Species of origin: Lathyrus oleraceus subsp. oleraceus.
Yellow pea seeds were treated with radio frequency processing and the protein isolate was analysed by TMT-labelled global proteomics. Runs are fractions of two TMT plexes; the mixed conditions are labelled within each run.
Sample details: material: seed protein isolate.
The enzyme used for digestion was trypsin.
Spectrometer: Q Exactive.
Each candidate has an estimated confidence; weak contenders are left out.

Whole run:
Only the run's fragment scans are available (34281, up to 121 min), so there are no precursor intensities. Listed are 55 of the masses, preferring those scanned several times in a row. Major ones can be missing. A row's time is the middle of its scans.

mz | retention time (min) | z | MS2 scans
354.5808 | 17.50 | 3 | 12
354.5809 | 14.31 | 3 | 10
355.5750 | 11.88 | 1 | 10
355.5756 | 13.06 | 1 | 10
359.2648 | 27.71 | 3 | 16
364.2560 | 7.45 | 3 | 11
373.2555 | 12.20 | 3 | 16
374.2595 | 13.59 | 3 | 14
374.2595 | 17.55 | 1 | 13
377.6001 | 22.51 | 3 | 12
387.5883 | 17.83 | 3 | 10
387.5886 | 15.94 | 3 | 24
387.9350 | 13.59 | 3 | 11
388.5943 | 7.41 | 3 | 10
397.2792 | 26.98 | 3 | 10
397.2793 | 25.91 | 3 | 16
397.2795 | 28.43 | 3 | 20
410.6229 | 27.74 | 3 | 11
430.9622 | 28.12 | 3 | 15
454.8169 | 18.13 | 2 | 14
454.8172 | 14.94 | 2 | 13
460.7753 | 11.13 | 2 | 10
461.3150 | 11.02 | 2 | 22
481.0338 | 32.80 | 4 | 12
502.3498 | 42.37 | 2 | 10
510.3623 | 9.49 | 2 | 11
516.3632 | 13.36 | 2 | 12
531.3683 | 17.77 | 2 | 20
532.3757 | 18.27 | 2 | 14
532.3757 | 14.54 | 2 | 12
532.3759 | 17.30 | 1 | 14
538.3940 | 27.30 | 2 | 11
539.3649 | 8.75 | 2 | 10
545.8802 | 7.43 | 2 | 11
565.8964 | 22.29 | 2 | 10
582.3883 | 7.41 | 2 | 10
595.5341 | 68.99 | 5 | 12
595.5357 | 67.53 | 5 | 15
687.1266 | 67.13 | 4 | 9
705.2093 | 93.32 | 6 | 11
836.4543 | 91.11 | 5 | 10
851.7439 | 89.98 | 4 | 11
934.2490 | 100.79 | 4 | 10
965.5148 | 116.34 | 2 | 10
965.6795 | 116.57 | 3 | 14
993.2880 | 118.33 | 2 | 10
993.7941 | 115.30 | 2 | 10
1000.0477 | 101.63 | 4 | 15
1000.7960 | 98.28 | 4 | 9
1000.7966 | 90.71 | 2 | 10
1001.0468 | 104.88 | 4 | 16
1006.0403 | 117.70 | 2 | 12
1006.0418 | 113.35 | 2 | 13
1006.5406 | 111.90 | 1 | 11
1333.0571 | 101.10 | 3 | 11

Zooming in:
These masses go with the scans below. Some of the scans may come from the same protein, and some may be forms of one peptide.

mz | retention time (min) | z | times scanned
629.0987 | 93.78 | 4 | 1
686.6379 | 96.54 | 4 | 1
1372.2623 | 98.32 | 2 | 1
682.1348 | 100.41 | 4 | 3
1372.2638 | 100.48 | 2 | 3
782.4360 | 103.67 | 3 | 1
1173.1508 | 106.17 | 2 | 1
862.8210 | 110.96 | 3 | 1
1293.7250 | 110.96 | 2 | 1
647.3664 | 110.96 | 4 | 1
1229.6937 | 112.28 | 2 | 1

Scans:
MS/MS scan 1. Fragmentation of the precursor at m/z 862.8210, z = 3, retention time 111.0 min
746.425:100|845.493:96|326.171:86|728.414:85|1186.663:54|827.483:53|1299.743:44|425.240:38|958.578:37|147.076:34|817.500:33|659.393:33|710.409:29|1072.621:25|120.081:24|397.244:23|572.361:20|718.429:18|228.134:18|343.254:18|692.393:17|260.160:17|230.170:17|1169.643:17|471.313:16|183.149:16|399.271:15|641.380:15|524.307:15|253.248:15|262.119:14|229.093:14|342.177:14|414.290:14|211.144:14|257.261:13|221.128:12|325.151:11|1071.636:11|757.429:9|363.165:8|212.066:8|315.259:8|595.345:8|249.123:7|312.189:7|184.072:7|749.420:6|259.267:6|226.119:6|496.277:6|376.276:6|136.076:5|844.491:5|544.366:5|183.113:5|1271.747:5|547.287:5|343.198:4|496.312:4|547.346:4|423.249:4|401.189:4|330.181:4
Labelled peaks: 147.076 = y1 +Q, 260.160 = y2 +L, 343.254 = b1 +(tmt)-L, 414.290 = b2 +A, 471.313 = b3 +G, 572.361 = b4 +T, 659.393 = b5 +S, 746.425 = b6 +S, 845.493 = b7 +V, 958.578 = b8 +I, 1072.621 = b9 +N, 1186.663 = b10 +N, 1299.743 = b11 +L, 641.380 = b5-H2O, 728.414 = b6-H2O, 827.483 = b7-H2O, 1169.643 = b10-NH3, 315.259 = a1, 544.366 = a4, 718.429 = a6, 817.500 = a7, 1271.747 = a11, 183.149 = int(LP-CO), 211.144 = int(LP), 221.128 = int(TF-CO), 228.134 = int(IN), 229.093 = int(NN), 249.123 = int(TF), 262.119 = int(FN), 326.171 = int(PLD), 342.177 = int(INN), 343.198 = int(VAAT), 363.165 = int(TFN), 425.240 = int(PLDV), 524.307 = int(PLDVV), 595.345 = int(PLDVVA), 120.081 = imm. F, 230.170 = whole tag
Putative peptide: (tmt)-LAGTSSVINNLPLDVVAATFNLQ
Confidence in the match: near certain, 99%
Protein: Legumin A2 (LEGA2, P15838) (or a close relative)

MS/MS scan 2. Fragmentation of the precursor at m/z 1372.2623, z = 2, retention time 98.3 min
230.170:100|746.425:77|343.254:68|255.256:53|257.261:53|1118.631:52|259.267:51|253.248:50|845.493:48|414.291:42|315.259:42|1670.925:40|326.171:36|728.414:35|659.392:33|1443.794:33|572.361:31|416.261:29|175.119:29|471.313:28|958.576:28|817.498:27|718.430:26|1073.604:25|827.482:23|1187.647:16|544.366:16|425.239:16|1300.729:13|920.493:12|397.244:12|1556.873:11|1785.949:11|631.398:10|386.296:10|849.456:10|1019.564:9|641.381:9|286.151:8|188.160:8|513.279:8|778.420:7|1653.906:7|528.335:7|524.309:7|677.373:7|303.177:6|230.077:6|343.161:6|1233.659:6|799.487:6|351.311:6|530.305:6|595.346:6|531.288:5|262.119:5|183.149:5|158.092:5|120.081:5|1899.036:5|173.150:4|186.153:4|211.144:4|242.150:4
Relative to scan 1, this peptide measures about 157.07 Da heavier. The peaks in common include scan 1's b1, b2, b3, b4, b5, b6, b7 and b8.
Labelled peaks: 175.119 = y1 +R, 303.177 = y2 +Q, 416.261 = y3 +L, 530.305 = y4 +N, 677.373 = y5 +F, 778.420 = y6 +T, 849.456 = y7 +A, 920.493 = y8 +A, 1019.564 = y9 +V, 1118.631 = y10 +V, 1233.659 = y11 +D, 1443.794 = y13 +PL, 1556.873 = y14 +L, 1670.925 = y15 +N, 1785.949 = y16 +N(deam), 1899.036 = y17 +I, 343.254 = b1 +(tmt)-L, 414.291 = b2 +A, 471.313 = b3 +G, 572.361 = b4 +T, 659.392 = b5 +S, 746.425 = b6 +S, 845.493 = b7 +V, 958.576 = b8 +I, 1073.604 = b9 +N(deam), 1187.647 = b10 +N, 1300.729 = b11 +L, 158.092 = y1-NH3, 286.151 = y2-NH3, 513.279 = y4-NH3, 1653.906 = y15-NH3, 641.381 = b5-H2O, 728.414 = b6-H2O, 827.482 = b7-H2O, 315.259 = a1, 386.296 = a2, 544.366 = a4, 631.398 = a5, 718.430 = a6, 817.498 = a7, 183.149 = int(LP-CO), 211.144 = int(LP), 230.077 = int(N(deam)N), 242.150 = int(LQ), 262.119 = int(FN), 326.171 = int(PLD), 343.161 = int(IN(deam)N), 425.239 = int(PLDV), 524.309 = int(PLDVV), 595.346 = int(PLDVVA), 120.081 = imm. F, 230.170 = whole tag
Putative peptide: (tmt)-LAGTSSVIN(deam)NLPLDVVAATFNLQR
Confidence in the match: near certain, 99%
Protein: Legumin A2 (LEGA2, P15838) (or a close relative)

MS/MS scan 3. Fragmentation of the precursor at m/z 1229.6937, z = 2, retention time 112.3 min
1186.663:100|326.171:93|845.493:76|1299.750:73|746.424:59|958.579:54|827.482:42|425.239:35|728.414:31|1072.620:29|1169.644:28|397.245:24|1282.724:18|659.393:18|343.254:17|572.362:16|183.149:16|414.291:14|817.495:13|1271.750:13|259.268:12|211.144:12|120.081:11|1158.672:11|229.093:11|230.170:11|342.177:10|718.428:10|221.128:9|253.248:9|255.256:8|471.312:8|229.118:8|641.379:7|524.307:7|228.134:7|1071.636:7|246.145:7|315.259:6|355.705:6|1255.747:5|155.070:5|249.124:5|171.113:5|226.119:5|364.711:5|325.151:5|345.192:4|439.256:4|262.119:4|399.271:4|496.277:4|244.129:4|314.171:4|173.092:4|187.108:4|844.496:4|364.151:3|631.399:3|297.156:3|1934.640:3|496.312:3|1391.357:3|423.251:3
Relative to scan 1, the neutral mass is about 128.07 Da lighter. Recurring here: scan 1's b4, b5, b6, b7, b8, b9, b10 and b11.
Labelled peaks: 246.145 = y2 +NL, 343.254 = b1 +(tmt)-L, 414.291 = b2 +A, 471.312 = b3 +G, 572.362 = b4 +T, 659.393 = b5 +S, 746.424 = b6 +S, 845.493 = b7 +V, 958.579 = b8 +I, 1072.620 = b9 +N, 1186.663 = b10 +N, 1299.750 = b11 +L, 228.134 = y2-H2O, 229.118 = y2-NH3, 641.379 = b5-H2O, 728.414 = b6-H2O, 827.482 = b7-H2O, 1169.644 = b10-NH3, 1282.724 = b11-NH3, 315.259 = a1, 631.399 = a5, 718.428 = a6, 817.495 = a7, 1158.672 = a10, 1271.750 = a11, 171.113 = int(VA), 173.092 = int(AT), 183.149 = int(LP-CO), 187.108 = int(SV), 211.144 = int(LP), 221.128 = int(TF-CO), 226.119 = int(AAT-H2O), 229.093 = int(NN), 244.129 = int(AAT), 249.124 = int(TF), 262.119 = int(FN), 314.171 = int(DVV), 326.171 = int(PLD), 342.177 = int(INN), 425.239 = int(PLDV), 439.256 = int(LPLD), 524.307 = int(PLDVV), 120.081 = imm. F, 230.170 = whole tag
Putative peptide: (tmt)-LAGTSSVINNLPLDVVAATFNL
Confidence in the match: near certain, 99%
Protein: Legumin A2 (LEGA2, P15838) (or a close relative)

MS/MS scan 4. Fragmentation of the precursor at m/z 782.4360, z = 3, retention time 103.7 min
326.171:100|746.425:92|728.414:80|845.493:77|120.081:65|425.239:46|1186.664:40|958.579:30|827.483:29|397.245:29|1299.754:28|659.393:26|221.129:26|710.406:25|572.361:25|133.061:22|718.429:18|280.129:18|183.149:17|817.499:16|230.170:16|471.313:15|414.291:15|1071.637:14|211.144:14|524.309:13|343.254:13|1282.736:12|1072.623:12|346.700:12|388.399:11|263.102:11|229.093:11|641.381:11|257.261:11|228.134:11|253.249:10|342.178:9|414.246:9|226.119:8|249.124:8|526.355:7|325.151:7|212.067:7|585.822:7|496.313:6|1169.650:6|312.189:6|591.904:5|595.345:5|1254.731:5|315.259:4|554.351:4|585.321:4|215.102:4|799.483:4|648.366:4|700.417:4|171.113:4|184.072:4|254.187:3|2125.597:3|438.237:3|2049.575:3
Against scan 3, this peptide measures about 113.09 Da lighter. Shared peaks include scan 3's b4, b5, b6, b7, b8, b9, b10 and b11. Shifted by that mass: that scan's y2 to 133.061 (y1 here).
Labelled peaks: 133.061 = y1 +N, 280.129 = y2 +F, 343.254 = b1 +(tmt)-L, 414.291 = b2 +A, 471.313 = b3 +G, 572.361 = b4 +T, 659.393 = b5 +S, 746.425 = b6 +S, 845.493 = b7 +V, 958.579 = b8 +I, 1072.623 = b9 +N, 1186.664 = b10 +N, 1299.754 = b11 +L, 263.102 = y2-NH3, 554.351 = b4-H2O, 641.381 = b5-H2O, 728.414 = b6-H2O, 827.483 = b7-H2O, 315.259 = a1, 718.429 = a6, 817.499 = a7, 171.113 = int(VA), 183.149 = int(LP-CO), 211.144 = int(LP), 215.102 = int(DV), 221.129 = int(TF-CO), 228.134 = int(IN), 229.093 = int(NN), 249.124 = int(TF), 326.171 = int(PLD), 342.178 = int(INN), 425.239 = int(PLDV), 524.309 = int(PLDVV), 595.345 = int(PLDVVA), 120.081 = imm. F, 230.170 = whole tag
Putative peptide: (tmt)-LAGTSSVINNLPLDVVAATFN
Confidence in the match: near certain, 99%
Protein: Legumin A2 (LEGA2, P15838) (or a close relative)

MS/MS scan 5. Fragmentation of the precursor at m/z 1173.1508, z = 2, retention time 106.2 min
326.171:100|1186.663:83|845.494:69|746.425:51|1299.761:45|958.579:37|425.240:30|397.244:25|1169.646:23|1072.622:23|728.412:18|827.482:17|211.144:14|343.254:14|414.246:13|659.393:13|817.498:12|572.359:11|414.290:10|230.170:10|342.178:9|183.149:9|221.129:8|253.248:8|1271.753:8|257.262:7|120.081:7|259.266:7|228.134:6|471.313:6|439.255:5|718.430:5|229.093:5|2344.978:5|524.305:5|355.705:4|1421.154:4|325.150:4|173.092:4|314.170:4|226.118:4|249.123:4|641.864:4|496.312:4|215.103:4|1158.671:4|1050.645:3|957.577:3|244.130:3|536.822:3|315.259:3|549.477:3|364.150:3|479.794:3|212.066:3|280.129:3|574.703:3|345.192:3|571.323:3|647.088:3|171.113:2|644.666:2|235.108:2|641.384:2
The same neutral mass as scan 4, at another charge, but 2 min later. The peaks in common include that scan's b4, b5, b6, b7, b8, b9, b10 and y2.
Labelled peaks: 280.129 = y2 +FN, 343.254 = b1 +(tmt)-L, 414.290 = b2 +A, 471.313 = b3 +G, 572.359 = b4 +T, 659.393 = b5 +S, 746.425 = b6 +S, 845.494 = b7 +V, 958.579 = b8 +I, 1072.622 = b9 +N, 1186.663 = b10 +N, 364.150 = y3-NH3, 641.384 = b5-H2O, 728.412 = b6-H2O, 827.482 = b7-H2O, 1169.646 = b10-NH3, 315.259 = a1, 718.430 = a6, 817.498 = a7, 1158.671 = a10, 171.113 = int(VA), 173.092 = int(AT), 183.149 = int(LP-CO), 211.144 = int(LP), 215.103 = int(DV), 221.129 = int(TF-CO), 226.118 = int(AAT-H2O), 228.134 = int(IN), 229.093 = int(NN), 244.130 = int(AAT), 249.123 = int(TF), 314.170 = int(DVV), 326.171 = int(PLD), 342.178 = int(INN), 425.240 = int(PLDV), 439.255 = int(LPLD), 524.305 = int(PLDVV), 120.081 = imm. F, 230.170 = whole tag
Putative peptide: (tmt)-LAGTSSVINNLPLDVVAATFN
Confidence in the match: near certain, 99%
Protein: Legumin A2 (LEGA2, P15838) (or a close relative)

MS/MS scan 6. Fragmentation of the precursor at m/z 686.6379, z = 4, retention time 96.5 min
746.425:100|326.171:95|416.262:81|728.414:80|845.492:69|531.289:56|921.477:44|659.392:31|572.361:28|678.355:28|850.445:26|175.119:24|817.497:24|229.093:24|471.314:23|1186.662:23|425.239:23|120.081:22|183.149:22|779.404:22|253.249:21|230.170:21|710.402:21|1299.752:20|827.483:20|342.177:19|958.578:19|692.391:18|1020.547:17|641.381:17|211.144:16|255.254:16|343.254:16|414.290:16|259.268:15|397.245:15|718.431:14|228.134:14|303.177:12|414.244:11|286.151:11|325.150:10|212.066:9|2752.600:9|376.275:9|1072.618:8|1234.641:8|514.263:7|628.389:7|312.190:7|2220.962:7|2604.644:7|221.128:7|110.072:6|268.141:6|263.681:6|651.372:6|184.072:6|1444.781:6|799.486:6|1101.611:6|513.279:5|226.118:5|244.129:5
Same neutral mass as scan 2, in a different charge state, but 2 min earlier. A modification may sit on another residue here, which would move the fragments between the two sites. Recurring here: scan 2's b4, b5, b6, b7, b8, y1, y2 and y3.
Labelled peaks: 175.119 = y1 +R, 303.177 = y2 +Q, 416.262 = y3 +L, 531.289 = y4 +N(deam), 678.355 = y5 +F, 779.404 = y6 +T, 850.445 = y7 +A, 921.477 = y8 +A, 1020.547 = y9 +V, 1234.641 = y11 +DV, 1444.781 = y13 +PL, 343.254 = b1 +(tmt)-L, 414.290 = b2 +A, 471.314 = b3 +G, 572.361 = b4 +T, 659.392 = b5 +S, 746.425 = b6 +S, 845.492 = b7 +V, 958.578 = b8 +I, 1072.618 = b9 +N, 1186.662 = b10 +N, 1299.752 = b11 +L, 286.151 = y2-NH3, 513.279 = y4-H2O, 514.263 = y4-NH3, 1101.611 = y10-H2O, 641.381 = b5-H2O, 728.414 = b6-H2O, 827.483 = b7-H2O, 718.431 = a6, 817.497 = a7, 183.149 = int(LP-CO), 211.144 = int(LP), 226.118 = int(AAT-H2O), 228.134 = int(IN), 229.093 = int(NN), 244.129 = int(AAT), 326.171 = int(PLD), 342.177 = int(INN), 425.239 = int(PLDV), 120.081 = imm. F, 230.170 = whole tag
Putative peptide: (tmt)-LAGTSSVINNLPLDVVAATFN(deam)LQR
Confidence in the match: near certain, 99%
Protein: Legumin A2 (LEGA2, P15838) (or a close relative)

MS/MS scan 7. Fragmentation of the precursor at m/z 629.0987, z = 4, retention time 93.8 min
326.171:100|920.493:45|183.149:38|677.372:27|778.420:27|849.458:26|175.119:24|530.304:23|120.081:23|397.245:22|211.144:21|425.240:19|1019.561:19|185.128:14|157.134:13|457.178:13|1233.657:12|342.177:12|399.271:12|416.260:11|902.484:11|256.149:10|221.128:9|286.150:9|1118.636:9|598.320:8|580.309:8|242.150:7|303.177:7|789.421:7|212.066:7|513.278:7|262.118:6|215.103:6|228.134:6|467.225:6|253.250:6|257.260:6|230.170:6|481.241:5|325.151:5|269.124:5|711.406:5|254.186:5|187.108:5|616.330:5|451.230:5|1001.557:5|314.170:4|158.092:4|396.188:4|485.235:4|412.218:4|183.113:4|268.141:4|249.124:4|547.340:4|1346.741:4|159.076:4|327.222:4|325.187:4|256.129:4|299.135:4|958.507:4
Against scan 2, the neutral mass is about 230.14 Da lighter. Shared peaks include that scan's y4, y5, y6, y7, y8, y9, y10 and y11.
Labelled peaks: 175.119 = y1 +R, 303.177 = y2 +Q, 416.260 = y3 +L, 530.304 = y4 +N, 677.372 = y5 +F, 778.420 = y6 +T, 849.458 = y7 +A, 920.493 = y8 +A, 1019.561 = y9 +V, 1118.636 = y10 +V, 1233.657 = y11 +D, 1346.741 = y12 +L, 185.128 = b2 +LA, 242.150 = b3 +G, 616.330 = b7, 158.092 = y1-NH3, 286.150 = y2-NH3, 513.278 = y4-NH3, 902.484 = y8-H2O, 1001.557 = y9-H2O, 325.187 = b4-H2O, 412.218 = b5-H2O, 598.320 = b7-H2O, 711.406 = b8-H2O, 157.134 = a2, 159.076 = int(GT), 183.149 = int(LP-CO), 187.108 = int(SV), 211.144 = int(LP), 215.103 = int(DV), 221.128 = int(TF-CO), 228.134 = int(IN), 249.124 = int(TF), 262.118 = int(FN), 314.170 = int(DVV), 326.171 = int(PLD), 342.177 = int(INN), 425.240 = int(PLDV), 120.081 = imm. F
Putative peptide: LAGTSSVINNLPLDVVAATFNLQR
Confidence in the match: near certain, 99%
Protein: Legumin A2 (LEGA2, P15838) (or a close relative)

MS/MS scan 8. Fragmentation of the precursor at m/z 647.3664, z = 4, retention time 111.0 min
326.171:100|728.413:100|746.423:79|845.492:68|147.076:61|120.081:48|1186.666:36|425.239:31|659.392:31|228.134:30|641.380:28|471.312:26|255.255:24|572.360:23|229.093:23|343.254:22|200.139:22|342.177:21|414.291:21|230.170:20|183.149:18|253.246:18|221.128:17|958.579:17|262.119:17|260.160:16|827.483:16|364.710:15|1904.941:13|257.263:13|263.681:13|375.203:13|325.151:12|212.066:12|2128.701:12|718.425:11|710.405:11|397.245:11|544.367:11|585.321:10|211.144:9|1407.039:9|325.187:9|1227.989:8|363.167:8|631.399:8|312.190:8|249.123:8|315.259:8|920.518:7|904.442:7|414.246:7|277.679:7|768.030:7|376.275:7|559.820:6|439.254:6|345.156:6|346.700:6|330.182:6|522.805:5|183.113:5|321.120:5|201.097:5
Same neutral mass as scan 1, at another charge and at about the same time. Recurring here: scan 1's b4, b5, b6, b7, b8, b10, y1 and y2.
Labelled peaks: 147.076 = y1 +Q, 260.160 = y2 +L, 343.254 = b1 +(tmt)-L, 414.291 = b2 +A, 471.312 = b3 +G, 572.360 = b4 +T, 659.392 = b5 +S, 746.423 = b6 +S, 845.492 = b7 +V, 958.579 = b8 +I, 1186.666 = b10 +NN, 641.380 = b5-H2O, 728.413 = b6-H2O, 827.483 = b7-H2O, 315.259 = a1, 544.367 = a4, 631.399 = a5, 718.425 = a6, 183.149 = int(LP-CO), 200.139 = int(IN-CO), 201.097 = int(NN-CO), 211.144 = int(LP), 221.128 = int(TF-CO), 228.134 = int(IN), 229.093 = int(NN), 249.123 = int(TF), 262.119 = int(FN), 325.187 = int(NLP), 326.171 = int(PLD), 342.177 = int(INN), 345.156 = int(TFN-H2O), 363.167 = int(TFN), 375.203 = int(FNL), 425.239 = int(PLDV), 439.254 = int(LPLD), 120.081 = imm. F, 230.170 = whole tag
Putative peptide: (tmt)-LAGTSSVINNLPLDVVAATFNLQ
Confidence in the match: near certain, 99%
Protein: Legumin A2 (LEGA2, P15838) (or a close relative)

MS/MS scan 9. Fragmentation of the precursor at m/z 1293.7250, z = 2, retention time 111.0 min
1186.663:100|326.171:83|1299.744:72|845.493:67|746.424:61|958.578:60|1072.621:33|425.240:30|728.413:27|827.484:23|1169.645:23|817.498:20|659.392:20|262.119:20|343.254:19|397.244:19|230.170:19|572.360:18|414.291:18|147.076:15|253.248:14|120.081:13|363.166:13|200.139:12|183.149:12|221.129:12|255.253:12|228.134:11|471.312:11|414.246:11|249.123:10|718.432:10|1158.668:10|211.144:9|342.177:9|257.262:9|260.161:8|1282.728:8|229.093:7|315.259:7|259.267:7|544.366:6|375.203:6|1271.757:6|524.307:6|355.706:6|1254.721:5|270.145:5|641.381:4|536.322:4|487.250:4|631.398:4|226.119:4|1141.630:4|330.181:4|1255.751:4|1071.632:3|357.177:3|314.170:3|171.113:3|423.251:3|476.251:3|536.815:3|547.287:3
The same neutral mass as scan 8, in a different charge state and at about the same time. Recurring here: scan 8's b4, b5, b6, b7, b8, b10, y1 and y2.
Labelled peaks: 147.076 = y1 +Q, 260.161 = y2 +L, 343.254 = b1 +(tmt)-L, 414.291 = b2 +A, 471.312 = b3 +G, 572.360 = b4 +T, 659.392 = b5 +S, 746.424 = b6 +S, 845.493 = b7 +V, 958.578 = b8 +I, 1072.621 = b9 +N, 1186.663 = b10 +N, 1299.744 = b11 +L, 357.177 = y3-NH3, 641.381 = b5-H2O, 728.413 = b6-H2O, 827.484 = b7-H2O, 1169.645 = b10-NH3, 1282.728 = b11-NH3, 315.259 = a1, 544.366 = a4, 631.398 = a5, 718.432 = a6, 817.498 = a7, 1158.668 = a10, 1271.757 = a11, 171.113 = int(VA), 183.149 = int(LP-CO), 200.139 = int(IN-CO), 211.144 = int(LP), 221.129 = int(TF-CO), 228.134 = int(IN), 229.093 = int(NN), 249.123 = int(TF), 262.119 = int(FN), 314.170 = int(DVV), 326.171 = int(PLD), 342.177 = int(INN), 363.166 = int(TFN), 375.203 = int(FNL), 425.240 = int(PLDV), 476.251 = int(TFNL), 524.307 = int(PLDVV), 120.081 = imm. F, 230.170 = whole tag
Putative peptide: (tmt)-LAGTSSVINNLPLDVVAATFNLQ
Confidence in the match: near certain, 99%
Protein: Legumin A2 (LEGA2, P15838) (or a close relative)

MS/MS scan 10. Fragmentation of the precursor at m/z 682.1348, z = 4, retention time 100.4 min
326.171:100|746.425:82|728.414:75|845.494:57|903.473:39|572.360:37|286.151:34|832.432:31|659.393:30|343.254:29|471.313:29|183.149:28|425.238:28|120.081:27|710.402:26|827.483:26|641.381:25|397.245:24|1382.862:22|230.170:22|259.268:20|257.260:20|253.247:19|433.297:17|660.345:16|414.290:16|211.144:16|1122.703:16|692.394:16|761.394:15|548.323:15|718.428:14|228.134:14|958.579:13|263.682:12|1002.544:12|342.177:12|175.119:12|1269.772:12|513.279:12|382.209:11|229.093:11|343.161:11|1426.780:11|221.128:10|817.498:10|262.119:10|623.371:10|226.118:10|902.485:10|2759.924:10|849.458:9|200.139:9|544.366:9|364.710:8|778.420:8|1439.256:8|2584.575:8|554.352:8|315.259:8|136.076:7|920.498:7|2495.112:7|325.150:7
Labelled peaks: no assignments
Putative peptide: no peptide assigned

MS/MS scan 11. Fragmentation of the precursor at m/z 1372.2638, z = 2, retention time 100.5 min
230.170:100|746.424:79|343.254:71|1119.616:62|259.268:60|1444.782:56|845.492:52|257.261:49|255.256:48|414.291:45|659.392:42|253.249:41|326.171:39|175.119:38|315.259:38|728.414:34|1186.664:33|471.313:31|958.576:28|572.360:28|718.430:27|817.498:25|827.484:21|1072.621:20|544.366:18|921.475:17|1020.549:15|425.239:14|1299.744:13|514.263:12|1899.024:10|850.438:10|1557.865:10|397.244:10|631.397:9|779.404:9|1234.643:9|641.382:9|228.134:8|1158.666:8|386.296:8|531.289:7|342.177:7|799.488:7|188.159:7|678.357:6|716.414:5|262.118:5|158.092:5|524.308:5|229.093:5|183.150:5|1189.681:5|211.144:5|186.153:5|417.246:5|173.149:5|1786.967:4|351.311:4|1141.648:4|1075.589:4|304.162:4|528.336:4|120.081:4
The same precursor as scan 2, but 2 min later. A modification may sit on another residue here, which would move the fragments between the two sites. Shared peaks include that scan's b3, b4, b5, b6, b7, b8, y1 and y17.
Labelled peaks: 175.119 = y1 +R, 304.162 = y2 +Q(deam), 417.246 = y3 +L, 531.289 = y4 +N, 678.357 = y5 +F, 779.404 = y6 +T, 850.438 = y7 +A, 921.475 = y8 +A, 1020.549 = y9 +V, 1119.616 = y10 +V, 1234.643 = y11 +D, 1444.782 = y13 +PL, 1557.865 = y14 +L, 1899.024 = y17 +INN, 343.254 = b1 +(tmt)-L, 414.291 = b2 +A, 471.313 = b3 +G, 572.360 = b4 +T, 659.392 = b5 +S, 746.424 = b6 +S, 845.492 = b7 +V, 958.576 = b8 +I, 1072.621 = b9 +N, 1186.664 = b10 +N, 1299.744 = b11 +L, 158.092 = y1-NH3, 514.263 = y4-NH3, 641.382 = b5-H2O, 728.414 = b6-H2O, 827.484 = b7-H2O, 315.259 = a1, 386.296 = a2, 544.366 = a4, 631.397 = a5, 718.430 = a6, 817.498 = a7, 1158.666 = a10, 183.150 = int(LP-CO), 211.144 = int(LP), 228.134 = int(IN), 229.093 = int(NN), 262.118 = int(FN), 326.171 = int(PLD), 342.177 = int(INN), 425.239 = int(PLDV), 524.308 = int(PLDVV), 120.081 = imm. F, 230.170 = whole tag
Putative peptide: (tmt)-LAGTSSVINNLPLDVVAATFNLQ(deam)R
Confidence in the match: very likely, 95%
Protein: Legumin A2 (LEGA2, P15838) (or a close relative)

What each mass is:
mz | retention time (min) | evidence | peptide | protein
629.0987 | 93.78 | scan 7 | LAGTSSVINNLPLDVVAATFNLQR | LEGA2 (or a close relative)
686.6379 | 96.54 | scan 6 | (tmt)-LAGTSSVINNLPLDVVAATFN(deam)LQR | LEGA2 (or a close relative)
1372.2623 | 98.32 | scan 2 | (tmt)-LAGTSSVIN(deam)NLPLDVVAATFNLQR | LEGA2 (or a close relative)
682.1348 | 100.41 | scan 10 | not assigned | -
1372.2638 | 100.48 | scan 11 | (tmt)-LAGTSSVINNLPLDVVAATFNLQ(deam)R | LEGA2 (or a close relative)
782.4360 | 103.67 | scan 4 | (tmt)-LAGTSSVINNLPLDVVAATFN | LEGA2 (or a close relative)
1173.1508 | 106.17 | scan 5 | (tmt)-LAGTSSVINNLPLDVVAATFN | LEGA2 (or a close relative)
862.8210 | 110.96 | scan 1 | (tmt)-LAGTSSVINNLPLDVVAATFNLQ | LEGA2 (or a close relative)
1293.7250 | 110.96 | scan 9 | (tmt)-LAGTSSVINNLPLDVVAATFNLQ | LEGA2 (or a close relative)
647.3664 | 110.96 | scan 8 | (tmt)-LAGTSSVINNLPLDVVAATFNLQ | LEGA2 (or a close relative)
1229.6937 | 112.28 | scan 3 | (tmt)-LAGTSSVINNLPLDVVAATFNL | LEGA2 (or a close relative)

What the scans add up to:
- Scans 1, 2, 3, 4, 5, 6, 7, 8, 9 and 11: 4 peptides of Legumin A2 (LEGA2, P15838). These scans cover residues 470-493 of its 520 residues. Each could also come from a close relative.